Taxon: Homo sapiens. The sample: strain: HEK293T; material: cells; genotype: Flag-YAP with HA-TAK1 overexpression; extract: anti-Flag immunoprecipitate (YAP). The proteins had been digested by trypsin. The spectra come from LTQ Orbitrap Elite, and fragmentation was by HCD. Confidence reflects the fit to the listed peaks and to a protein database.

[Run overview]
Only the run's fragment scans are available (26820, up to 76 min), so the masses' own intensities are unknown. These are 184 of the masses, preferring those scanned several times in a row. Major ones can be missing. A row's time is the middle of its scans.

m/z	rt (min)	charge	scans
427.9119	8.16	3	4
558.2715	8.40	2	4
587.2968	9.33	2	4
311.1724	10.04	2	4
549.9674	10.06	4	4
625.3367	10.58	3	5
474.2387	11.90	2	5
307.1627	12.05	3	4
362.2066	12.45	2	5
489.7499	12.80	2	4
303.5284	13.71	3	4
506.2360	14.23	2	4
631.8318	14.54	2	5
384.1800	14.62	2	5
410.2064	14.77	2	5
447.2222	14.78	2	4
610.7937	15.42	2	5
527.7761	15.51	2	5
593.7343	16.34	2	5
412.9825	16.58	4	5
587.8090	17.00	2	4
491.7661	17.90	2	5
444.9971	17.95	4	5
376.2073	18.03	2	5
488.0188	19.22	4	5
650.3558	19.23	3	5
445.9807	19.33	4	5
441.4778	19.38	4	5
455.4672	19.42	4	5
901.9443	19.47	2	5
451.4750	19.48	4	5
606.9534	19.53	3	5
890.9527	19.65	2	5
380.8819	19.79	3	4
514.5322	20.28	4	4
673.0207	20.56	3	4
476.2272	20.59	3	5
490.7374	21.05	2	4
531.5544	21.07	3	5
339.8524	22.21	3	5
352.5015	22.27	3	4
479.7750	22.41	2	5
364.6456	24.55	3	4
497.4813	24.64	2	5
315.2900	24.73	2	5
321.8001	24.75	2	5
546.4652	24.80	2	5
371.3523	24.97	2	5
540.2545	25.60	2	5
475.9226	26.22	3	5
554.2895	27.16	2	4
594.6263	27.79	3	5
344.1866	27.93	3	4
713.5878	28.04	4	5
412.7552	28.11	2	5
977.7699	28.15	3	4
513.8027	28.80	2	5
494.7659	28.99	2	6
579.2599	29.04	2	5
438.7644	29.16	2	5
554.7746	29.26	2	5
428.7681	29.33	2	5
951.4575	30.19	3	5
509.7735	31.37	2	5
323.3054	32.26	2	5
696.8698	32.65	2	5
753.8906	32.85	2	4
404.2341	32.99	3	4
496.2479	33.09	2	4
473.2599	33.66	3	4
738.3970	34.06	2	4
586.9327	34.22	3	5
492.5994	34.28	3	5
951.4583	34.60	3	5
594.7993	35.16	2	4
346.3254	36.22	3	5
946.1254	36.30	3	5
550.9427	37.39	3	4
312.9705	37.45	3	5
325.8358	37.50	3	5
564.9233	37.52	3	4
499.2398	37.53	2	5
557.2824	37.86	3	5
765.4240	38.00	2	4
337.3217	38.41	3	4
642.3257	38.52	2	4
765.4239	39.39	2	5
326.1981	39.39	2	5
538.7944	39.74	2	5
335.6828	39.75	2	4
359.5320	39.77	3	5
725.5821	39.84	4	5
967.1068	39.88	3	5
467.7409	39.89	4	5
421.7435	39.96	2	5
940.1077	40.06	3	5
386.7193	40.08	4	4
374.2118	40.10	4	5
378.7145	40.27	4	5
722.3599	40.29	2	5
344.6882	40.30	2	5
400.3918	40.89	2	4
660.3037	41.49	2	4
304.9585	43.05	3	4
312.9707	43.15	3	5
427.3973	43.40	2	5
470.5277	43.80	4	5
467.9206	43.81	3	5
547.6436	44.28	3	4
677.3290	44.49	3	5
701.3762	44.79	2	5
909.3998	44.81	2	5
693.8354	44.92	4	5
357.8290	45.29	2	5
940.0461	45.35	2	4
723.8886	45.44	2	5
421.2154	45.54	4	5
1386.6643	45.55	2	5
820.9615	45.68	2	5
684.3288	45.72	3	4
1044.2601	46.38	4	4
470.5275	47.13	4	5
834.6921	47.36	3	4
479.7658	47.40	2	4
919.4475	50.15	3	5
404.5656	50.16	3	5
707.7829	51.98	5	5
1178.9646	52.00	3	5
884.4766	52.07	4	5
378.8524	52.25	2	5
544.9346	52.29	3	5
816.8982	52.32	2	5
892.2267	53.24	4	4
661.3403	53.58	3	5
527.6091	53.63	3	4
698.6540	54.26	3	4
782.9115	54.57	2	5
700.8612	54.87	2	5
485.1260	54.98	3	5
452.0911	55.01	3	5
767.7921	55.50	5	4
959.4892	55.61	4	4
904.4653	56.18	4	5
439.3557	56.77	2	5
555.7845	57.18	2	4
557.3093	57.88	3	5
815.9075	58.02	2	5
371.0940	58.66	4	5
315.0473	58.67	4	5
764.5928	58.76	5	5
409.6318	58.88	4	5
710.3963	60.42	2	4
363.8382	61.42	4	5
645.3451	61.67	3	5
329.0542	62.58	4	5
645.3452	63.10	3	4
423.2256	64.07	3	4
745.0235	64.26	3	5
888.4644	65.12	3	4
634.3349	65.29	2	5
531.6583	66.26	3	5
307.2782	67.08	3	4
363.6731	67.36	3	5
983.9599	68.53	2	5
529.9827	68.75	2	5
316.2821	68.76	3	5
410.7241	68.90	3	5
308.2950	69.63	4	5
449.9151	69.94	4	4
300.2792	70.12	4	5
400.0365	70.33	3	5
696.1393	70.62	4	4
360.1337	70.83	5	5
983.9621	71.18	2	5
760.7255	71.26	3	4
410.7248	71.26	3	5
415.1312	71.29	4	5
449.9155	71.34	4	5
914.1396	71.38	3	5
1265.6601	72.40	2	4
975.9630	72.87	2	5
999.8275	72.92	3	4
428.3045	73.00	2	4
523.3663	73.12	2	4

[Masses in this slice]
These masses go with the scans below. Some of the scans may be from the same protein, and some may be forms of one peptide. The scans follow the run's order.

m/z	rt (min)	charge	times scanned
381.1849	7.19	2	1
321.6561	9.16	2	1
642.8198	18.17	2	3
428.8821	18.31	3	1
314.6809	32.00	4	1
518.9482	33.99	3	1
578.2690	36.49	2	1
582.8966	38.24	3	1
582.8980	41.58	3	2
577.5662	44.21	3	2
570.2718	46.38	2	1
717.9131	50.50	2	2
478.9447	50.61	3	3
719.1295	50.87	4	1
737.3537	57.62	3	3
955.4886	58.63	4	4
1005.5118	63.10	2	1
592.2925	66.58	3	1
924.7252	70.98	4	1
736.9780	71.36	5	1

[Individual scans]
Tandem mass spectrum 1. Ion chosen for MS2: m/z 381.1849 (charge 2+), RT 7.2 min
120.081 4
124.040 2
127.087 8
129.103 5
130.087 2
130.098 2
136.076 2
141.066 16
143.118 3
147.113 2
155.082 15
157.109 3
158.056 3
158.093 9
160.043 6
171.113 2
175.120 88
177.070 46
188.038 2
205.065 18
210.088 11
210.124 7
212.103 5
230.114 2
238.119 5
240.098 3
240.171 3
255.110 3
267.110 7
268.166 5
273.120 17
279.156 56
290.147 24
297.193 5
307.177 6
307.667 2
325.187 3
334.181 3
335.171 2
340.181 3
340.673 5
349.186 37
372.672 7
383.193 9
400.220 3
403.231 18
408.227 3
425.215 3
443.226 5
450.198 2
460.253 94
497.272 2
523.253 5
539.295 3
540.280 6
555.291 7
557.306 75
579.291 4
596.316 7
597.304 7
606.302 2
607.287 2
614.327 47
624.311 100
Assigned peaks: y1 +R = 175.120, y2 +D = 290.147, y3 +I = 403.231, y4 +G = 460.253, y5 +P = 557.306, y5++ = 279.156, y6 +G = 614.327, y6++ = 307.667, b2 +M(+15.99)G = 205.065, y1-H2O = 157.109, y1-NH3 = 158.093, y2-NH3 = 273.120, y4-NH3 = 443.226, y5-H2O = 539.295, y5-NH3 = 540.280, y6-H2O = 596.316, y6-NH3 = 597.304, b2-CH4SO = 141.066, b3-CH4SO = 238.119, b5-CH4SO = 408.227, b6-CH4SO = 523.253, a2 = 177.070, prec-CH4SO++ = 349.186, prec-NH3++ = 372.672, internal GP-CO = 127.087, internal GI-CO = 143.118, internal GP = 155.082, internal GI = 171.113, internal GPG = 212.103, internal PGI = 268.166, internal GPGI = 325.187, internal PGID = 383.193
Interpretation: M(+15.99)GPGIDR
Est. probability: 0.99
Protein: Heterogeneous nuclear ribonucleoprotein M (HNRNPM, P52272)

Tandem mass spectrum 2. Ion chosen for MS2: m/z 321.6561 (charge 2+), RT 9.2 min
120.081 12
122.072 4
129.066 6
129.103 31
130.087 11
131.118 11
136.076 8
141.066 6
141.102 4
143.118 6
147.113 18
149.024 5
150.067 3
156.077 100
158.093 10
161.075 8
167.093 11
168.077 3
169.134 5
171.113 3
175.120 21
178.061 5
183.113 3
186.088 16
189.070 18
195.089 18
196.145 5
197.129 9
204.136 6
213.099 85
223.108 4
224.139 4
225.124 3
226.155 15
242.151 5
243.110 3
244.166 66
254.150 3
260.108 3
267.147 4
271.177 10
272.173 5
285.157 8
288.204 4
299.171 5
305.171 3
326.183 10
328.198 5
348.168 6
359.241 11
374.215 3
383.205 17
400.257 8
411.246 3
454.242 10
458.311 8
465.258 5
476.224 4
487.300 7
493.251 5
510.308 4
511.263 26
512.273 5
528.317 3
Assigned peaks: y1 +H = 156.077, y2 +G = 213.099, y3 +L = 326.183, y4 +G = 383.205, y5 +A = 454.242, y6 +G = 511.263, b2 +MG = 189.070, b3 +A = 260.108, y2-H2O = 195.089, a2 = 161.075, internal GAG = 186.088, internal AGL = 242.151, internal GAGL = 299.171
Interpretation: MGAGLGH
Est. probability: 0.99
Protein: Heterogeneous nuclear ribonucleoprotein M (HNRNPM, P52272)

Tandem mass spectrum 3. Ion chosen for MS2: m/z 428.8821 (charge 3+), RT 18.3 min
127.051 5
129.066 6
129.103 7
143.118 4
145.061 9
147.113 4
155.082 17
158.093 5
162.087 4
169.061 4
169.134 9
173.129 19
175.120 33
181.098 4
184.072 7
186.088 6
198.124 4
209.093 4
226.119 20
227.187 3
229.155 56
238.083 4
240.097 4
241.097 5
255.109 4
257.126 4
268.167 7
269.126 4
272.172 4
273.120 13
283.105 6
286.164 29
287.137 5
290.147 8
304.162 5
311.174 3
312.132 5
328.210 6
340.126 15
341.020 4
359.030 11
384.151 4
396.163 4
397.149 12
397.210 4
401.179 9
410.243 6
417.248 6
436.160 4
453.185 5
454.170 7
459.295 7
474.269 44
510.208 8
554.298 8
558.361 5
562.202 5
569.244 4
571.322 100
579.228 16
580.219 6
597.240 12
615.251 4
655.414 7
Assigned peaks: y1 +R = 175.120, y2 +E = 304.162, y3 +I = 417.248, y4 +G = 474.269, y5 +P = 571.322, y5++ = 286.164, b2 +QG = 186.088, b9 = 615.251, y2-NH3 = 287.137, y5-NH3 = 554.298, b2-NH3 = 169.061, b4-NH3 = 283.105, b5-NH3 = 340.126, b6-H2O = 396.163, b6-NH3 = 397.149, b7-H2O = 453.185, b7-NH3 = 454.170, b8-H2O = 510.208, b9-H2O = 597.240, a2 = 158.093, internal GS-H2O = 127.051, internal GS = 145.061, internal PG = 155.082, internal PGI = 268.167, internal PGIE = 397.210
Interpretation: QGGGGGGGSVPGIER
Est. probability: 0.99
Protein: Heterogeneous nuclear ribonucleoprotein M (HNRNPM, P52272)

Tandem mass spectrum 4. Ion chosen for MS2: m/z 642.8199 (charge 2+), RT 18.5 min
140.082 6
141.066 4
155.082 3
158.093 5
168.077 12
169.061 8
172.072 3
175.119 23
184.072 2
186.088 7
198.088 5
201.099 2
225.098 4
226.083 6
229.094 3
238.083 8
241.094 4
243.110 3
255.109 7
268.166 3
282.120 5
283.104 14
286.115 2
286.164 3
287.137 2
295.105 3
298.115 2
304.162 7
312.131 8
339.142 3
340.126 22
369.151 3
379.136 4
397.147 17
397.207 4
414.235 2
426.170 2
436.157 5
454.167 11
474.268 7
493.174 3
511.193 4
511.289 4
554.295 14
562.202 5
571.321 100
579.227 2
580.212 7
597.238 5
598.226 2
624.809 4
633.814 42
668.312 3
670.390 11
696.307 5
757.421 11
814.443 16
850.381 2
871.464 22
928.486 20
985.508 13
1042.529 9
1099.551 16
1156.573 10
Same neutral mass as scan 3, at another charge and at about the same time. Recurring here: scan 3's b2, y1, y2, y4 and y5.
Assigned peaks: y1 +R = 175.119, y2 +E = 304.162, y4 +GI = 474.268, y5 +P = 571.321, y6 +V = 670.390, y7 +S = 757.421, y8 +G = 814.443, y9 +G = 871.464, y10 +G = 928.486, y11 +G = 985.508, y12 +G = 1042.529, y13 +G = 1099.551, y14 +G = 1156.573, b2 +QG = 186.088, b3 +G = 243.110, y2-NH3 = 287.137, y5-NH3 = 554.295, b2-H2O = 168.077, b2-NH3 = 169.061, b3-H2O = 225.098, b3-NH3 = 226.083, b4-H2O = 282.120, b4-NH3 = 283.104, b5-H2O = 339.142, b5-NH3 = 340.126, b6-NH3 = 397.147, b7-NH3 = 454.167, b8-NH3 = 511.193, b9-H2O = 597.238, b9-NH3 = 598.226, b10-H2O = 696.307, b12-H2O = 850.381, a2 = 158.093, prec-H2O++ = 633.814, internal PG = 155.082, internal GGG = 172.072, internal GGGG = 229.094, internal PGI = 268.166, internal PGIE = 397.207
Interpretation: QGGGGGGGSVPGIER
Est. probability: 0.99
Protein: Heterogeneous nuclear ribonucleoprotein M (HNRNPM, P52272)

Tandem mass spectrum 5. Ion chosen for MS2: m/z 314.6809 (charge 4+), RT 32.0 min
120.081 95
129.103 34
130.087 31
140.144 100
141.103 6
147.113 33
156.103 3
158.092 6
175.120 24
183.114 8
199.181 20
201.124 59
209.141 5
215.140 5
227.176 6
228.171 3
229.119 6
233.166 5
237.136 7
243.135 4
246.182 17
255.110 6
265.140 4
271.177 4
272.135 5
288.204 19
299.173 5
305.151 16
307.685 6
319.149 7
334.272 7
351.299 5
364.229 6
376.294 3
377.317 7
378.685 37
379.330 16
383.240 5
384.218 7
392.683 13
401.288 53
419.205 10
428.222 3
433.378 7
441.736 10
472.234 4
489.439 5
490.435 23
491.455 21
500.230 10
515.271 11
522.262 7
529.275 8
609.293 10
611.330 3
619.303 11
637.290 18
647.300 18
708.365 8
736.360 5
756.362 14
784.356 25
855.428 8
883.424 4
Assigned peaks: y1 +K = 147.113, y2 +V = 246.182, y3 +H = 383.240, y5 +PM = 611.330, y6++ +R = 384.218, y7++ +D = 441.736, y8++ +F = 515.271, b2 +LL = 227.176, y1-H2O = 129.103, y1-NH3 = 130.087, y2-H2O = 228.171, a2 = 199.181, internal FDR = 419.205, internal DRPM = 500.230, internal RPMH = 522.262, imm F = 120.081
Interpretation: LLFDRPMHVK
Est. probability: 0.99
Protein: Heterogeneous nuclear ribonucleoprotein M (HNRNPM, P52272)

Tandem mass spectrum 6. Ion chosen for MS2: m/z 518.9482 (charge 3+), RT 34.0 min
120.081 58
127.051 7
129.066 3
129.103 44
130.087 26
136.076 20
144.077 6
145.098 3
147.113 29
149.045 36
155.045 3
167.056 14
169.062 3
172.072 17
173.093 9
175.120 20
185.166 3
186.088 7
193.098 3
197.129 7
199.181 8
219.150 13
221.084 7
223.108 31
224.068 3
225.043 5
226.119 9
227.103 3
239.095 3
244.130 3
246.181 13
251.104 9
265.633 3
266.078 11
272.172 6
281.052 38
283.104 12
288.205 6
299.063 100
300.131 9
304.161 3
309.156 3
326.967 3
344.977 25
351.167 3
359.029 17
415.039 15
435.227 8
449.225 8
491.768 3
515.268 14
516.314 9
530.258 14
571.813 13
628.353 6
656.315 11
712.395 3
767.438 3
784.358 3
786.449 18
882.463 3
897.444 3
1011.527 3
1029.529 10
Against scan 5, the neutral mass is about 299.13 Da heavier. Recurring here: that scan's y1, y2 and y8++.
Assigned peaks: y1 +K = 147.113, y2 +V = 246.181, y6 = 767.438, y7 +D = 882.463, y8 +F = 1029.529, y8++ = 515.268, y9++ +L = 571.813, y10++ +L = 628.353, b2 +NG = 172.072, b3 +Q = 300.131, y1-H2O = 129.103, y1-NH3 = 130.087, y8-H2O = 1011.527, b2-NH3 = 155.045, b3-NH3 = 283.104, a2 = 144.077, imm F = 120.081
Interpretation: NGQLLFDRPMHVK
Est. probability: 0.99
Protein: Heterogeneous nuclear ribonucleoprotein M (HNRNPM, P52272)

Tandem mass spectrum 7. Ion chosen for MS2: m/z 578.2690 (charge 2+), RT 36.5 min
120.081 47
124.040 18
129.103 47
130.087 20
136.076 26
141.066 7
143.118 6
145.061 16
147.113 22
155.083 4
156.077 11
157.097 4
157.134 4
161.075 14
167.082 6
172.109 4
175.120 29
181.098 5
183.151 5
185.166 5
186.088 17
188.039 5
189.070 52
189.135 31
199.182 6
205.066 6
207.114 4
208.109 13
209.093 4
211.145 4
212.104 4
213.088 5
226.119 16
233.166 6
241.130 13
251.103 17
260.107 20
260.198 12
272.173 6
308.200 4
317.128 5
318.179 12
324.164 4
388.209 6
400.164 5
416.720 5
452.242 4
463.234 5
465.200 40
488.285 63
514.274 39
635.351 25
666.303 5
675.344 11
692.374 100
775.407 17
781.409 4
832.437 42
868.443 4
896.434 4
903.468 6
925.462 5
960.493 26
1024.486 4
Assigned peaks: y1 +R = 175.120, y2 +E(+14.02) = 318.179, y4 +GL = 488.285, y5 +F = 635.351, y6 +G = 692.374, y8 +GM(+15.99) = 896.434, y10 +GA = 1024.486, b2 +MG = 189.070, b3 +A = 260.107, b4 +G = 317.128, y6-NH3 = 675.344, y7-CH4SO = 775.407, y8-CH4SO = 832.437, y9-CH4SO = 903.468, y10-CH4SO = 960.493, b5-CH4SO = 400.164, a2 = 161.075, internal GAG = 186.088, imm F = 120.081
Interpretation: MGAGM(+15.99)GFGLE(+14.02)R
Est. probability: 0.55
Close rivals: MGAGM(+15.99)GFGLER(+14.02) [0.35]
Positional isomers that this scan does not fully resolve.
Protein: Heterogeneous nuclear ribonucleoprotein M (HNRNPM, P52272)

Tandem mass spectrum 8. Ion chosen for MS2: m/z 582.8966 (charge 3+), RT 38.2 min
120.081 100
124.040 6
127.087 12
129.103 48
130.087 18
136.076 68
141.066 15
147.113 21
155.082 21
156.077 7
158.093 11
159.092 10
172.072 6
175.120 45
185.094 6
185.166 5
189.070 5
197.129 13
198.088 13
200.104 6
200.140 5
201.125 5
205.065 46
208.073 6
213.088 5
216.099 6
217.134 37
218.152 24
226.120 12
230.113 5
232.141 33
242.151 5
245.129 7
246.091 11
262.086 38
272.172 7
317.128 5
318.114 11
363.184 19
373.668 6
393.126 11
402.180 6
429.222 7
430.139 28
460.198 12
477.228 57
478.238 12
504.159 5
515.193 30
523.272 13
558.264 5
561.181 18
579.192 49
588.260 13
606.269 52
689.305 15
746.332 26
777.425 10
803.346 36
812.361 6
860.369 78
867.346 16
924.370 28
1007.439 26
Assigned peaks: y1 +R = 175.120, y2 +G = 232.141, y3 +M = 363.184, y4 +N = 477.228, y5 +E = 606.269, y8 +GGM(+15.99) = 867.346, y9 +G = 924.370, b2 +M(+15.99)G = 205.065, b3 +G = 262.086, b4 +M = 393.126, b6 +EG = 579.192, y1-NH3 = 158.093, y4-NH3 = 460.198, y5-H2O = 588.260, y6-CH4SO = 689.305, y7-CH4SO = 746.332, y8-CH4SO = 803.346, y9-CH4SO = 860.369, y10-CH4SO = 1007.439, b2-CH4SO = 141.066, b3-CH4SO = 198.088, b5-H2O = 504.159, b6-CH4SO = 515.193, b6-H2O = 561.181, internal GP-CO = 127.087, internal GP = 155.082, internal GGG = 172.072, internal GM = 189.070, internal PF-CO = 217.134, internal PF = 245.129, internal NM = 246.091, internal GME = 318.114, imm F = 120.081
Interpretation: M(+15.99)GGMEGPFGGGM(+15.99)ENMGR
Est. probability: 0.85
Close rivals: MGGM(+15.99)EGPFGGGM(+15.99)ENMGR [0.15]
Positional isomers that this scan does not fully resolve.
Protein: Heterogeneous nuclear ribonucleoprotein M (HNRNPM, P52272)

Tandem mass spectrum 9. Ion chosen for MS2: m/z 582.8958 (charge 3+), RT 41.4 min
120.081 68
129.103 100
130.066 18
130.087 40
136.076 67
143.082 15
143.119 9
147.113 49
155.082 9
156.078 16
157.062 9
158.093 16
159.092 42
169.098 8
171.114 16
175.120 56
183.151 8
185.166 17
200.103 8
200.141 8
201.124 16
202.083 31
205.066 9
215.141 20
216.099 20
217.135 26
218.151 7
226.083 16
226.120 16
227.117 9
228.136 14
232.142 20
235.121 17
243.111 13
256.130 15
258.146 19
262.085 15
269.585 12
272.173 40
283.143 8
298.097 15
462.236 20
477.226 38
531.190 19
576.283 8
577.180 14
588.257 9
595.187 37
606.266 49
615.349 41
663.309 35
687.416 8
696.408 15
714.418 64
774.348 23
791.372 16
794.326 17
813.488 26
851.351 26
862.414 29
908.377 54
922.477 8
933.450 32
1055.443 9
The same precursor as scan 8, but 3 min later. A modification may sit on another residue here, which would move the fragments between the two sites. The peaks in common include that scan's b2, b3, y1, y2, y4 and y5.
Assigned peaks: y1 +R = 175.120, y2 +G = 232.142, y4 +NM = 477.226, y5 +E = 606.266, y7 +GM = 794.326, y8 +G = 851.351, y9 +G = 908.377, y10 +F = 1055.443, b2 +M(+15.99)G = 205.066, b3 +G = 262.085, b6 +M(+15.99)EG = 595.187, y1-NH3 = 158.093, y5-H2O = 588.257, b6-CH4SO = 531.190, b6-H2O = 577.180, imm F = 120.081
Interpretation: M(+15.99)GGM(+15.99)EGPFGGGMENMGR
Est. probability: 0.99
Protein: Heterogeneous nuclear ribonucleoprotein M (HNRNPM, P52272)
Likely also present: KTNLSAVVAAQSNWEK, 3+, precursor 582.65. Ions: y1 = 147.113, y3 = 462.236, y4 = 576.283, b6 = 615.349, y5 = 663.309, b7 = 714.418, y6 = 791.372, b8 = 813.488, y7 = 862.414, y8 = 933.450

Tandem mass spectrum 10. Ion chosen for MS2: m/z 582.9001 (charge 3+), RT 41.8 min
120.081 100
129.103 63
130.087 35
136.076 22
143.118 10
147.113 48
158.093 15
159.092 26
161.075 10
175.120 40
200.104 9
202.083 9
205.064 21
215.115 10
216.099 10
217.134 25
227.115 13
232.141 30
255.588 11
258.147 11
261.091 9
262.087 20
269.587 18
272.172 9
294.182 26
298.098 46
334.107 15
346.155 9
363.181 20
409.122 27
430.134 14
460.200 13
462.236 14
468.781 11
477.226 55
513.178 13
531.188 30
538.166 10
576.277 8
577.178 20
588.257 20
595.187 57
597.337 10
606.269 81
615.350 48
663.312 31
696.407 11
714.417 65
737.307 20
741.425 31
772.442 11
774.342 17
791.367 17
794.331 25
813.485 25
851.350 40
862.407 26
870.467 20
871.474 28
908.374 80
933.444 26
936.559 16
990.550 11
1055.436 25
The same precursor as scan 8, but 4 min later. A modification may sit on another residue here, which would move the fragments between the two sites. Shared peaks include that scan's b2, b3, y1, y2, y3, y4 and y5.
Assigned peaks: y1 +R = 175.120, y2 +G = 232.141, y3 +M = 363.181, y4 +N = 477.226, y5 +E = 606.269, y6 +M = 737.307, y7 +G = 794.331, y8 +G = 851.350, y9 +G = 908.374, y10 +F = 1055.436, b2 +M(+15.99)G = 205.064, b3 +G = 262.087, b4 +M(+15.99) = 409.122, b5 +E = 538.166, b6 +G = 595.187, y1-NH3 = 158.093, y2-NH3 = 215.115, y3-NH3 = 346.155, y4-NH3 = 460.200, y5-H2O = 588.257, b6-CH4SO = 531.188, b6-H2O = 577.178, internal ME = 261.091, internal GM(+15.99)E = 334.107, imm F = 120.081
Interpretation: M(+15.99)GGM(+15.99)EGPFGGGMENMGR
Est. probability: 0.90
Protein: Heterogeneous nuclear ribonucleoprotein M (HNRNPM, P52272)
Likely also present: KTNLSAVVAAQSNWEK, 3+, precursor 582.65. Ions: y1 = 147.113, y3 = 462.236, y4 = 576.277, b6 = 615.350, y5 = 663.312, b7 = 714.417, y6 = 791.367, b8 = 813.485, y7 = 862.407, y8 = 933.444

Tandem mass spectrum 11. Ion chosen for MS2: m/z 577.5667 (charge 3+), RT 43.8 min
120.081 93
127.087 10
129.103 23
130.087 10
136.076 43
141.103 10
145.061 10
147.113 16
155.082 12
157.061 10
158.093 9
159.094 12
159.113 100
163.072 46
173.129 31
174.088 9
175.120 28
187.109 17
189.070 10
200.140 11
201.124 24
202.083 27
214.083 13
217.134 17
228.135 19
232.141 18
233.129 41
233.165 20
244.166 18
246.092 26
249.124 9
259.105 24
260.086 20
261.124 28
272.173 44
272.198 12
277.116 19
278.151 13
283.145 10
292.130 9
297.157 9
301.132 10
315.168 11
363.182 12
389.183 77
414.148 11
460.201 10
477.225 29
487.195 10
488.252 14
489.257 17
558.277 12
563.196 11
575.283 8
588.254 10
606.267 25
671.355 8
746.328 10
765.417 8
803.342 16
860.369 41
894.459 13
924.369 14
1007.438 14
Compared with scan 9, the neutral mass is about 15.99 Da lighter. Shared peaks include that scan's y1, y2, y4 and y5. Moved by the same mass: scan 9's b3 to 246.092.
Assigned peaks: y1 +R = 175.120, y2 +G = 232.141, y3 +M = 363.182, y4 +N = 477.225, y5 +E = 606.267, y9 = 924.369, b2 +MG = 189.070, b3 +G = 246.092, b6 +MEG = 563.196, y1-NH3 = 158.093, y4-NH3 = 460.201, y5-H2O = 588.254, y7-CH4SO = 746.328, y9-CH4SO = 860.369, y10-CH4SO = 1007.438, imm F = 120.081
Interpretation: MGGMEGPFGGGM(+15.99)ENMGR
Est. probability: 0.99
Protein: Heterogeneous nuclear ribonucleoprotein M (HNRNPM, P52272)

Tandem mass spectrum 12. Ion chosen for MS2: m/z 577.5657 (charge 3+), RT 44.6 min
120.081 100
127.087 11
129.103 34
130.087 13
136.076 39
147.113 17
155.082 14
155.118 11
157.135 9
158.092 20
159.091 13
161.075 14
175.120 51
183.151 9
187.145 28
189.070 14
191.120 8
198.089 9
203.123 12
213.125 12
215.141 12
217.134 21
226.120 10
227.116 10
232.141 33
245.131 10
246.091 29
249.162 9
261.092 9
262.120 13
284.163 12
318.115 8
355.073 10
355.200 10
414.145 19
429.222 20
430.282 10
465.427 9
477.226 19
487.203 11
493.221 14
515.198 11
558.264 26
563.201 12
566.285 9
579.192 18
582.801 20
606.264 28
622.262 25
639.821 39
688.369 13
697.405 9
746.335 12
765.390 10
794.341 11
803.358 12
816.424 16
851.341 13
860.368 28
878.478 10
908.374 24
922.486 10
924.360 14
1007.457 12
Same precursor as scan 11. A modification may sit on another residue here, which would move the fragments between the two sites. Recurring here: that scan's b2, b3, y1, y2, y4 and y5.
Assigned peaks: y1 +R = 175.120, y2 +G = 232.141, y4 +NM = 477.226, y5 +E = 606.264, y9 = 908.374, b2 +MG = 189.070, b3 +G = 246.091, b6 +M(+15.99)EG = 579.192, y1-NH3 = 158.092, a2 = 161.075, internal FGG = 262.120, internal GME = 318.115, imm F = 120.081
Interpretation: MGGM(+15.99)EGPFGGGMENMGR
Est. probability: 0.95
Protein: Heterogeneous nuclear ribonucleoprotein M (HNRNPM, P52272)

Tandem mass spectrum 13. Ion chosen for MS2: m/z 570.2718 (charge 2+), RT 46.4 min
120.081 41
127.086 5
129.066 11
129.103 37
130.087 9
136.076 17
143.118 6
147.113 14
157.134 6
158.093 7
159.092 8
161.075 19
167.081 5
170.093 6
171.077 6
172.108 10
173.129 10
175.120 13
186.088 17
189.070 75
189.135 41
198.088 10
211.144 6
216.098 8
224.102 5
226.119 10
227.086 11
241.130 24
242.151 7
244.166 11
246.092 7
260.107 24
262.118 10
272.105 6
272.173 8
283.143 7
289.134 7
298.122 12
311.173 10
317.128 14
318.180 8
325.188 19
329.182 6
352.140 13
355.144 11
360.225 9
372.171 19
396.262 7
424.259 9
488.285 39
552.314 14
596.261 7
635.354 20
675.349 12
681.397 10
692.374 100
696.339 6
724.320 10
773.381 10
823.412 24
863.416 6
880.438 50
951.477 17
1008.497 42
Assigned peaks: y1 +R = 175.120, y2 +E(+14.02) = 318.180, y4 +GL = 488.285, y5 +F = 635.354, y6 +G = 692.374, y7 +M = 823.412, y8 +G = 880.438, y9 +A = 951.477, y10 +G = 1008.497, b2 +MG = 189.070, b3 +A = 260.107, b4 +G = 317.128, y1-NH3 = 158.093, y6-NH3 = 675.349, y8-NH3 = 863.416, a2 = 161.075, a4 = 289.134, internal GA = 129.066, internal GAG = 186.088, internal GMG = 246.092, internal GFG = 262.118, imm F = 120.081
Interpretation: MGAGMGFGLE(+14.02)R
Est. probability: 0.75
Close rivals: MGAGMGFGLER(+14.02) [0.15]
Positional isomers that this scan does not fully resolve.
Protein: Heterogeneous nuclear ribonucleoprotein M (HNRNPM, P52272)

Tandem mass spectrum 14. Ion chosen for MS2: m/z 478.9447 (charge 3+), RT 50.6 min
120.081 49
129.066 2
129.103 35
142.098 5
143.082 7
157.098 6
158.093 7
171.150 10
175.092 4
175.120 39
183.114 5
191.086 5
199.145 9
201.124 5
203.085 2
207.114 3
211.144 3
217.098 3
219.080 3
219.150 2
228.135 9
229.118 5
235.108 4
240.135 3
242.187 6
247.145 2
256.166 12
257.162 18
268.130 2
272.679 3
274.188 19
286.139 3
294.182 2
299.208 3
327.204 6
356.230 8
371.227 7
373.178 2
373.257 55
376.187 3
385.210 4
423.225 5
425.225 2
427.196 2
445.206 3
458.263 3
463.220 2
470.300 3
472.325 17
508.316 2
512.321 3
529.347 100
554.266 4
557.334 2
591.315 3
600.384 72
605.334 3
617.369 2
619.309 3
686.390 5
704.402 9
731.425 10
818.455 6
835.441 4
Assigned peaks: y1 +R = 175.120, y2 +V = 274.188, y3 +V = 373.257, y4 +V = 472.325, y5 +G = 529.347, y6 +A = 600.384, y7 +M = 731.425, y8 +S = 818.455, b2 +LK = 242.187, b3 +E = 371.227, b4 +V = 470.300, b5 +F = 617.369, b6 +S = 704.402, b7 +M = 835.441, y1-NH3 = 158.093, y2-NH3 = 257.162, y3-NH3 = 356.230, y5-NH3 = 512.321, b6-H2O = 686.390, internal AG = 129.066, internal GV-CO = 129.103, internal GV = 157.098, internal VV-CO = 171.150, internal MA-CO = 175.092, internal SM-CO = 191.086, internal VV = 199.145, internal EV-CO = 201.124, internal MA = 203.085, internal FS-CO = 207.114, internal FS-H2O = 217.098, internal SM = 219.080, internal VF-CO = 219.150, internal AGV = 228.135, internal EV = 229.118, internal FS = 235.108, internal VF = 247.145, internal GVV = 256.166, internal AGVV = 327.204, internal EVF = 376.187, internal EVFS = 463.220, imm F = 120.081
Interpretation: LKEVFSMAGVVVR
Est. probability: 0.98
Protein: Heterogeneous nuclear ribonucleoprotein M (HNRNPM, P52272)

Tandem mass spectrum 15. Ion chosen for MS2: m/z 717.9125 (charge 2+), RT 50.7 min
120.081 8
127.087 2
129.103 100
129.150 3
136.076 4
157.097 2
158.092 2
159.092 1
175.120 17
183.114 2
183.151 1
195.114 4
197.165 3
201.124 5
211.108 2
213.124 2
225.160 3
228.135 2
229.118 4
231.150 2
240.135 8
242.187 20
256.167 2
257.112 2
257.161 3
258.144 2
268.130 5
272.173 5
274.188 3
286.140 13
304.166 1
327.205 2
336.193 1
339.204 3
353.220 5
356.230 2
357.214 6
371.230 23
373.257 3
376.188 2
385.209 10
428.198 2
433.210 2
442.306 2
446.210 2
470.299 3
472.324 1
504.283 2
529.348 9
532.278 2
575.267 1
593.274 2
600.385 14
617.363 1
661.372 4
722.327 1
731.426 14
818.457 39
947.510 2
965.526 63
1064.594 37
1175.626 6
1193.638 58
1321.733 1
The same neutral mass as scan 14, in a different charge state and at about the same time. Shared peaks include scan 14's y1, y2, y3, y4, y5, y6, y7 and y8.
Assigned peaks: y1 +R = 175.120, y2 +V = 274.188, y3 +V = 373.257, y4 +V = 472.324, y5 +G = 529.348, y6 +A = 600.385, y7 +M = 731.426, y8 +S = 818.457, y9 +F = 965.526, y10 +V = 1064.594, y11 +E = 1193.638, y12 +K = 1321.733, y12++ = 661.372, b2 +LK = 242.187, b3 +E = 371.230, b4 +V = 470.299, b5 +F = 617.363, y1-NH3 = 158.092, y2-NH3 = 257.161, y3-NH3 = 356.230, y9-H2O = 947.510, y11-H2O = 1175.626, b2-NH3 = 225.160, b3-H2O = 353.220, a4 = 442.306, internal GV-CO = 129.103, internal GV = 157.097, internal EV-CO = 201.124, internal EV-H2O = 211.108, internal AGV = 228.135, internal EV = 229.118, internal KE-H2O = 240.135, internal GVV = 256.167, internal KE = 258.144, internal AGVV = 327.205, internal KEV-H2O = 339.204, internal KEV = 357.214, internal EVF = 376.188, internal KEVF = 504.283, imm F = 120.081
Interpretation: LKEVFSMAGVVVR
Est. probability: 0.99
Protein: Heterogeneous nuclear ribonucleoprotein M (HNRNPM, P52272)

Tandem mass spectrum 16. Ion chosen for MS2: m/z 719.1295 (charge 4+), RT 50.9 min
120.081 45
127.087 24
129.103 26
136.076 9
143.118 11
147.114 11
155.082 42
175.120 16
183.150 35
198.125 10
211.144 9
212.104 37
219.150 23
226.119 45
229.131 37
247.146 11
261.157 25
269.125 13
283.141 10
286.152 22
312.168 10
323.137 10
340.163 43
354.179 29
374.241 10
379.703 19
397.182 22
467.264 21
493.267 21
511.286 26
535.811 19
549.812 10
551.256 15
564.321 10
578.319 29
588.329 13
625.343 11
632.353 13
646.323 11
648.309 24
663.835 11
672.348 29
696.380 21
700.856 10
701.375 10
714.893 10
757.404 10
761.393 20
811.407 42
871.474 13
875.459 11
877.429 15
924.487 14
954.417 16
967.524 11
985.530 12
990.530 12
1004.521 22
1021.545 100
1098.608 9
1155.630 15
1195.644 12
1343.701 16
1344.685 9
Assigned peaks: y1 +K = 147.114, y2 +N = 261.157, y3 +L = 374.241, y5 +NH = 625.343, y6 +A = 696.380, y7 +D = 811.407, y8 +I = 924.487, y9 +P = 1021.545, b2 +PQ = 226.119, b3 +Q = 354.179, b4 +L = 467.264, b5 +P = 564.321, b6 +H = 701.375, b7++ +G = 379.703, b8 +L = 871.474, b10 +GG = 985.530, b10++ = 493.267, b11 +I = 1098.608, b11++ = 549.812, b12 +G = 1155.630, b12++ = 578.319, b14 +MG = 1343.701, b14++ = 672.348, b16++ +LG = 757.404, y1-H2O = 129.103, y9-NH3 = 1004.521, y14-NH3++ = 700.856, b10-H2O = 967.524, b14-NH3++ = 663.835, a2 = 198.125, internal GP-CO = 127.087, internal GP = 155.082, internal LP-CO = 183.150, internal LP = 211.144, internal GPG = 212.104, internal GPGG = 269.125, internal GQP = 283.141, internal PGGQ = 340.163, internal PIDANH = 648.309
Interpretation: PQQLPHGLGGIGMGLGPGGQPIDANHLNK
Est. probability: 0.99
Protein: Heterogeneous nuclear ribonucleoprotein M (HNRNPM, P52272)

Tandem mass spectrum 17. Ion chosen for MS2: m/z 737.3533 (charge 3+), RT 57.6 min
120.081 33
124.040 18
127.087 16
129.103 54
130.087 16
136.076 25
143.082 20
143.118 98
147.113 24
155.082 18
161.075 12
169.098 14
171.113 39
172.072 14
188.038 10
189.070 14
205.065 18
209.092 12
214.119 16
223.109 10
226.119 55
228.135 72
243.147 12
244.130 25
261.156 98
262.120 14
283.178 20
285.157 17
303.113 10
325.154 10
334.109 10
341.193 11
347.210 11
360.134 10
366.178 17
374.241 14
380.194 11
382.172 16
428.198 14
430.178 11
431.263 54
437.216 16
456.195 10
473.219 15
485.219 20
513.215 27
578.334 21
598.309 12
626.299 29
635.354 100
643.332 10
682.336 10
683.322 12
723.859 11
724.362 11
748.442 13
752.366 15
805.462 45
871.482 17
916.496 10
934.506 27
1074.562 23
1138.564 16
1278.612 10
Assigned peaks: y1 +K = 147.113, y2 +N = 261.156, y3 +I = 374.241, y4 +G = 431.263, y5 +F = 578.334, y6 +G = 635.354, y7 +I = 748.442, y8 +G = 805.462, y9 +E = 934.506, y11 +GM(+15.99) = 1138.564, b2 +GI = 171.113, b3 +G = 228.135, b7 = 643.332, y1-H2O = 129.103, y1-NH3 = 130.087, y2-H2O = 243.147, y2-NH3 = 244.130, y9-H2O = 916.496, y11-CH4SO = 1074.562, y13-CH4SO = 1278.612, b6-NH3 = 513.215, b7-NH3 = 626.299, b8-H2O = 682.336, b8-NH3 = 683.322, a2 = 143.118, internal GP-CO = 127.087, internal GP = 155.082, internal GM-CO = 161.075, internal PA = 169.098, internal GN = 172.072, internal GM = 189.070, internal GM(+15.99) = 205.065, internal GPA = 226.119, internal GFG = 262.120, internal GNI = 285.157, internal MGN = 303.113, internal GM(+15.99)E = 334.109, internal GMGN = 360.134, internal PAGM(+15.99)G = 430.178, imm F = 120.081
Interpretation: GIGMGNIGPAGM(+15.99)GM(+15.99)EGIGFGINK
Est. probability: 0.99
Protein: Heterogeneous nuclear ribonucleoprotein M (HNRNPM, P52272)

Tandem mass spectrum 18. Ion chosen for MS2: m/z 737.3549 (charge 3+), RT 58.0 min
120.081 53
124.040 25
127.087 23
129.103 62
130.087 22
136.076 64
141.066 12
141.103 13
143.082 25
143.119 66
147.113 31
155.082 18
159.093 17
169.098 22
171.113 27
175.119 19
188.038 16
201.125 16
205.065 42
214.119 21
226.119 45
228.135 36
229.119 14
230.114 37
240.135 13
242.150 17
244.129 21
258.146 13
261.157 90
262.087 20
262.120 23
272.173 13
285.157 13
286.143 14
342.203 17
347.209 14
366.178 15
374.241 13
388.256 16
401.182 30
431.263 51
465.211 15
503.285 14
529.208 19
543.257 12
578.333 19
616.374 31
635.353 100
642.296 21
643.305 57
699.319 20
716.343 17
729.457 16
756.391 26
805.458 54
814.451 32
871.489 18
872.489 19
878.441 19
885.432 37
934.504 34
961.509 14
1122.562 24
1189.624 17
The same precursor as scan 17 and at about the same time. A modification may sit on another residue here, which would move the fragments between the two sites. The peaks in common include that scan's y1, y2, y3, y4, y5, y6, y8 and y9.
Assigned peaks: y1 +K = 147.113, y2 +N = 261.157, y3 +I = 374.241, y4 +G = 431.263, y5 +F = 578.333, y6 +G = 635.353, y8 +GI = 805.458, y9 +E = 934.504, y11 +GM = 1122.562, b2 +GI = 171.113, b3 +G = 228.135, b8 = 716.343, y1-H2O = 129.103, y1-NH3 = 130.087, y2-NH3 = 244.129, b6-NH3 = 529.208, b7-NH3 = 642.296, a2 = 143.119, internal GP-CO = 127.087, internal PA-CO = 141.103, internal GP = 155.082, internal PA = 169.098, internal GM(+15.99) = 205.065, internal GPA = 226.119, internal GM(+15.99)G = 262.087, internal GFG = 262.120, internal GNI = 285.157, imm F = 120.081
Interpretation: GIGM(+15.99)GNIGPAGM(+15.99)GMEGIGFGINK
Est. probability: 0.90
Close rivals: GIGM(+15.99)GNIGPAGMGM(+15.99)EGIGFGINK [0.05]
Positional isomers that this scan does not fully resolve.
Protein: Heterogeneous nuclear ribonucleoprotein M (HNRNPM, P52272)

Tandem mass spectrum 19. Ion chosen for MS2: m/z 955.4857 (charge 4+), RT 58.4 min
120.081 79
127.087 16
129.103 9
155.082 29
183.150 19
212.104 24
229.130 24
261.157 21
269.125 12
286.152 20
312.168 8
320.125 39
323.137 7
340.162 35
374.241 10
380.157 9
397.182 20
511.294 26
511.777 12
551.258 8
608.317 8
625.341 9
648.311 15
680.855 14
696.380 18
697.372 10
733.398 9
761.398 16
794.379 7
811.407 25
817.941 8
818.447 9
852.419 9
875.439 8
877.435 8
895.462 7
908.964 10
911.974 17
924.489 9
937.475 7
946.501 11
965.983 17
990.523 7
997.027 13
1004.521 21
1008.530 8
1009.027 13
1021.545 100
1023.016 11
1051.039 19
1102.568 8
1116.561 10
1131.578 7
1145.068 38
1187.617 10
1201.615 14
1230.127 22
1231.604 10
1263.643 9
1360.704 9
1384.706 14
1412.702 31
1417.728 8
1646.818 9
Relative to scan 16, this peptide measures about 945.42 Da heavier. Recurring here: scan 16's y2, y3, y5, y6, y7, y8 and y9. Shifted by that mass, divided by the ion's charge: that scan's b4 to 1412.702 (b12 here), b6 to 1646.818 (b14 here), b7++ to 852.419 (b15++ here), b10++ to 965.983 (b18++ here), b12++ to 1051.039 (b20++ here).
Assigned peaks: y2 +NK = 261.157, y3 +L = 374.241, y4 +H = 511.294, y5 +N = 625.341, y6 +A = 696.380, y7 +D = 811.407, y8 +I = 924.489, y9 +P = 1021.545, y12 +GGQ = 1263.643, y13 +P = 1360.704, y13++ = 680.855, y14 +G = 1417.728, b3 +GDF = 320.125, b12 = 1412.702, b14 +PH = 1646.818, b15++ +G = 852.419, b16++ +L = 908.964, b17++ +G = 937.475, b18++ +G = 965.983, b20++ +IG = 1051.039, b21++ +M = 1116.561, b22++ +G = 1145.068, b23++ +L = 1201.615, b24++ +G = 1230.127, y1-H2O = 129.103, y5-NH3 = 608.317, y7-NH3 = 794.379, y9-NH3 = 1004.521, a12 = 1384.706, internal GP-CO = 127.087, internal GP = 155.082, internal GPG = 212.104, internal GPGG = 269.125, internal ER = 286.152, internal PGGQ = 340.162, internal PIDANH = 648.311, imm F = 120.081
Interpretation: GDFFPPERPQQLPHGLGGIGMGLGPGGQPIDANHLNK
Est. probability: 0.99
Protein: Heterogeneous nuclear ribonucleoprotein M (HNRNPM, P52272)

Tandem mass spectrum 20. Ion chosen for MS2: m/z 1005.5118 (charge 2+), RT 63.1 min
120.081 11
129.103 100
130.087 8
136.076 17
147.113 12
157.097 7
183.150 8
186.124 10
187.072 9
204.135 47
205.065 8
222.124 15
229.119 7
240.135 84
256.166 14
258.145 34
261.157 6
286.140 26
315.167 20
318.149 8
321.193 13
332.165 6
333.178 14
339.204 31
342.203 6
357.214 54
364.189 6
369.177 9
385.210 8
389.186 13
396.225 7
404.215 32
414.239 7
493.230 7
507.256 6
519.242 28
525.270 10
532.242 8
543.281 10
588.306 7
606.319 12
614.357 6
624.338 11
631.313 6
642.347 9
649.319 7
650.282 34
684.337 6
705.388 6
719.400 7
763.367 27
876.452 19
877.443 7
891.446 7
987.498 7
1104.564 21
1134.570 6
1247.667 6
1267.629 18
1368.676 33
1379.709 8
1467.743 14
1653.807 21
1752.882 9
Assigned peaks: y1 +K = 147.113, y2 +G = 204.135, y3 +E = 333.178, y4 +A = 404.215, y5 +D = 519.242, y6 +M = 650.282, y7 +L = 763.367, y8 +L = 876.452, y10 +VE = 1104.564, y11 +Y = 1267.629, y12 +T = 1368.676, y13 +V = 1467.743, y15 +GE = 1653.807, y16 +V = 1752.882, b2 +EK = 258.145, b3 +V = 357.214, b4 +G = 414.239, b5 +E = 543.281, b6 +V = 642.347, b10 = 1134.570, b11++ +L = 624.338, y1-H2O = 129.103, y1-NH3 = 130.087, y2-H2O = 186.124, y3-H2O = 315.167, b2-H2O = 240.135, b3-H2O = 339.204, b4-H2O = 396.225, b5-H2O = 525.270, internal VG = 157.097, internal GE = 187.072, internal EV = 229.119, internal VGE = 286.140, internal VEL = 342.203, internal VTY = 364.189, internal VGEV = 385.210, internal EVTY = 493.230, imm Y = 136.076
Interpretation: EKVGEVTYVELLMDAEGK
Est. probability: 0.99
Protein: Heterogeneous nuclear ribonucleoprotein M (HNRNPM, P52272)

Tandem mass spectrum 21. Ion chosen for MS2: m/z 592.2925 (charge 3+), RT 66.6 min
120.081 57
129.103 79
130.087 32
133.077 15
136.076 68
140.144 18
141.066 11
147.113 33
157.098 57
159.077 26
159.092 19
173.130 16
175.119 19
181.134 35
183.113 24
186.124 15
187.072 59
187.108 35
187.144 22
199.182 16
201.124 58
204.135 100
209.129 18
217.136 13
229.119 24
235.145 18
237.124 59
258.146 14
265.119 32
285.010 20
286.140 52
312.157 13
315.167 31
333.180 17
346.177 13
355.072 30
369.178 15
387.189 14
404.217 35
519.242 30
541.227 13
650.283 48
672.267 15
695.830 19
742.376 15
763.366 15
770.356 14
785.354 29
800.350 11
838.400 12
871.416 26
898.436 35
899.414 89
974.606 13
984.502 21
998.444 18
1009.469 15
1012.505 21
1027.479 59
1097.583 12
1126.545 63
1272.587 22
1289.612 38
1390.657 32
Against scan 20, the neutral mass is about 235.15 Da lighter. The peaks in common include scan 20's y1, y2, y3, y4, y5, y6 and y7. Moved by the same mass: that scan's b10 to 899.414 (b8 here).
Assigned peaks: y1 +K = 147.113, y2 +G = 204.135, y3 +E = 333.180, y4 +A = 404.217, y5 +D = 519.242, y6 +M = 650.283, y7 +L = 763.366, y9 +E(+21.98)L = 1027.479, y10 +V = 1126.545, y11 +Y = 1289.612, y12 +T = 1390.657, y12++ = 695.830, y15++ +GEV = 838.400, b2 +VG = 157.098, b3 +E = 286.140, b8 = 899.414, b9 +L = 1012.505, y1-NH3 = 130.087, y2-H2O = 186.124, y2-NH3 = 187.108, y3-H2O = 315.167, y4-NH3 = 387.189, y9-H2O = 1009.469, y11-NH3 = 1272.587, a2 = 129.103, a3 = 258.146, a8 = 871.416, a9 = 984.502, internal GE-CO = 159.077, internal VT-CO = 173.130, internal VT-H2O = 183.113, internal GE = 187.072, internal VT = 201.124, internal EV = 229.119, internal TY-CO = 237.124, internal TY = 265.119, imm Y = 136.076
Interpretation: VGEVTYVELLMDAEGK, carrying a sodium ion in place of a proton (+21.982 Da) at an undetermined site
Est. probability: 0.90
Protein: Heterogeneous nuclear ribonucleoprotein M (HNRNPM, P52272)

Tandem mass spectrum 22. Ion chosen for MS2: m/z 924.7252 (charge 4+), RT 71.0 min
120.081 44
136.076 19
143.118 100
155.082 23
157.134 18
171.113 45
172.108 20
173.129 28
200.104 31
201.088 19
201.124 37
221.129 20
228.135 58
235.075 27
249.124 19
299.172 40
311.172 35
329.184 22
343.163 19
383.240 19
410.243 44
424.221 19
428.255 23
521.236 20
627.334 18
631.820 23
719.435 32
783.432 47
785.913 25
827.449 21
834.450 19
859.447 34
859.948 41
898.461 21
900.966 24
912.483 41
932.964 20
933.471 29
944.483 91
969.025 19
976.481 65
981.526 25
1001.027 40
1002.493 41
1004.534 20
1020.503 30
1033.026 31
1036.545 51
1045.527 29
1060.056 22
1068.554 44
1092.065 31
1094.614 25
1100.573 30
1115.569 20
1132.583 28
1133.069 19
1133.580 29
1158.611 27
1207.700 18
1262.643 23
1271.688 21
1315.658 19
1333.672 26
Assigned peaks: y3 +HVK = 383.240, y5 +PM(+15.99) = 627.334, y6 +R = 783.432, y7 +D = 898.461, y8 +F = 1045.527, y9 +L = 1158.611, y10 +L = 1271.688, y13++ +NGQ = 785.913, y14++ +F = 859.447, y15++ +M(+15.99) = 932.964, y16++ +S = 976.481, y17++ +I = 1033.026, y18++ +A = 1068.554, y19++ +Q = 1132.583, b2 +GI = 171.113, b3 +G = 228.135, b4 +T = 329.184, b5 +V = 428.255, b9 = 933.471, b10 +S = 1020.503, b11 +I = 1133.580, b12 +E = 1262.643, b13 +A = 1333.672, y6-CH4SO = 719.435, y8-CH4SO = 981.526, y9-CH4SO = 1094.614, y10-CH4SO = 1207.700, y14-CH4SO++ = 827.449, y15-CH4SO++ = 900.966, y16-CH4SO++ = 944.483, y17-CH4SO++ = 1001.027, y18-CH4SO++ = 1036.545, y19-CH4SO++ = 1100.573, b4-H2O = 311.172, b5-H2O = 410.243, b10-H2O = 1002.493, b11-H2O = 1115.569, b13-H2O = 1315.658, a2 = 143.118, internal QA-CO = 172.108, internal TV-CO = 173.129, internal QA = 200.104, internal EA = 201.088, internal TV = 201.124, internal TF-CO = 221.129, internal SM(+15.99) = 235.075, internal TF = 249.124, internal AVQ = 299.172, imm F = 120.081, y14++ isotope = 859.948
Interpretation: GIGTVTFEQSIEAVQAISM(+15.99)FNGQLLFDRPM(+15.99)HVK
Est. probability: 0.99
Protein: Heterogeneous nuclear ribonucleoprotein M (HNRNPM, P52272)

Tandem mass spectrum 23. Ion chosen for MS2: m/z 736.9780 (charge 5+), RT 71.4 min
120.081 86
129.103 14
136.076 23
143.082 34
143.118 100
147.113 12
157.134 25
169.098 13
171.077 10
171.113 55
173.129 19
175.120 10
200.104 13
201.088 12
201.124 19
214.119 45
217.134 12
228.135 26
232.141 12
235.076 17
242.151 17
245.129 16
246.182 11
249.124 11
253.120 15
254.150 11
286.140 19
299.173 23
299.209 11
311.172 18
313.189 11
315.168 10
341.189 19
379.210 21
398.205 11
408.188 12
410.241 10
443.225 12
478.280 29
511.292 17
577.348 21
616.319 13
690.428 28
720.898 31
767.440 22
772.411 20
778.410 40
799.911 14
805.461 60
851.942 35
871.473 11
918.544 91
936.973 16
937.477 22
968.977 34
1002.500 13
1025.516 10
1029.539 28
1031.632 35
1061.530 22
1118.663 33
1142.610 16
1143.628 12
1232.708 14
Relative to scan 22, the neutral mass is about 15.02 Da lighter. Shared peaks include scan 22's b2 and b3. Moved by the same mass, divided by the ion's charge: that scan's y13++ to 778.410, y14++ to 851.942, y16++ to 968.977, y17++ to 1025.516.
Assigned peaks: y1 +K = 147.113, y2 +V = 246.182, y6 = 767.440, y8 +FD = 1029.539, y9 +L = 1142.610, y12++ +GQL = 720.898, y13++ +N(+0.98) = 778.410, y14++ +F = 851.942, y16++ +SM(+15.99) = 968.977, y17++ +I = 1025.516, y26+++ = 1002.500, b2 +GI = 171.113, b3 +G = 228.135, y1-H2O = 129.103, y16-CH4SO++ = 936.973, b4-H2O = 311.172, b5-H2O = 410.241, b6-H2O = 511.292, a2 = 143.118, internal AVQ = 299.173, internal QAI = 313.189, imm F = 120.081, y16-CH4SO++ isotope = 937.477
Interpretation: GIGTVTFEQSIEAVQAISM(+15.99)FN(+0.98)GQLLFDRPMHVK
Est. probability: 0.90
Protein: Heterogeneous nuclear ribonucleoprotein M (HNRNPM, P52272)

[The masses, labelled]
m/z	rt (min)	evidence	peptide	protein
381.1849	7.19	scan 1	M(+15.99)GPGIDR	HNRNPM
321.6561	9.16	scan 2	MGAGLGH	HNRNPM
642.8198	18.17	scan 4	QGGGGGGGSVPGIER	HNRNPM
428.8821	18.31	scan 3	QGGGGGGGSVPGIER	HNRNPM
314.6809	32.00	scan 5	LLFDRPMHVK	HNRNPM
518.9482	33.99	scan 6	NGQLLFDRPMHVK	HNRNPM
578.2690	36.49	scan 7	MGAGM(+15.99)GFGLE(+14.02)R (site uncertain)	HNRNPM
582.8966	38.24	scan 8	M(+15.99)GGMEGPFGGGM(+15.99)ENMGR (site uncertain)	HNRNPM
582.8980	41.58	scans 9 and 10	M(+15.99)GGM(+15.99)EGPFGGGMENMGR	HNRNPM
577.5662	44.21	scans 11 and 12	MGGMEGPFGGGM(+15.99)ENMGR	HNRNPM
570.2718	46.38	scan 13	MGAGMGFGLE(+14.02)R (site uncertain)	HNRNPM
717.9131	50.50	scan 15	LKEVFSMAGVVVR	HNRNPM
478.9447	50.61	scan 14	LKEVFSMAGVVVR	HNRNPM
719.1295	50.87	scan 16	PQQLPHGLGGIGMGLGPGGQPIDANHLNK	HNRNPM
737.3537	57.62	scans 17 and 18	GIGMGNIGPAGM(+15.99)GM(+15.99)EGIGFGINK	HNRNPM
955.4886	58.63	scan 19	GDFFPPERPQQLPHGLGGIGMGLGPGGQPIDANHLNK	HNRNPM
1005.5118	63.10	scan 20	EKVGEVTYVELLMDAEGK	HNRNPM
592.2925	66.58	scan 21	VGEVTYVELLMDAEGK + a sodium ion in place of a proton (+21.982 Da) (site open)	HNRNPM
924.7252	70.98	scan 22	GIGTVTFEQSIEAVQAISM(+15.99)FNGQLLFDRPM(+15.99)HVK	HNRNPM
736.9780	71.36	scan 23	GIGTVTFEQSIEAVQAISM(+15.99)FN(+0.98)GQLLFDRPMHVK	HNRNPM

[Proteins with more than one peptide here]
- Scans 1, 2, 3, 4, 5, 6, 7, 8, 9, 10, 11, 12, 13, 14, 15, 16, 17, 18, 19, 20, 21, 22 and 23: 14 peptides of Heterogeneous nuclear ribonucleoprotein M (HNRNPM, P52272). These scans cover residues 93-110, 220-232, 245-277, 286-362, 389-410, 419-425 and 486-496 of its 730 residues.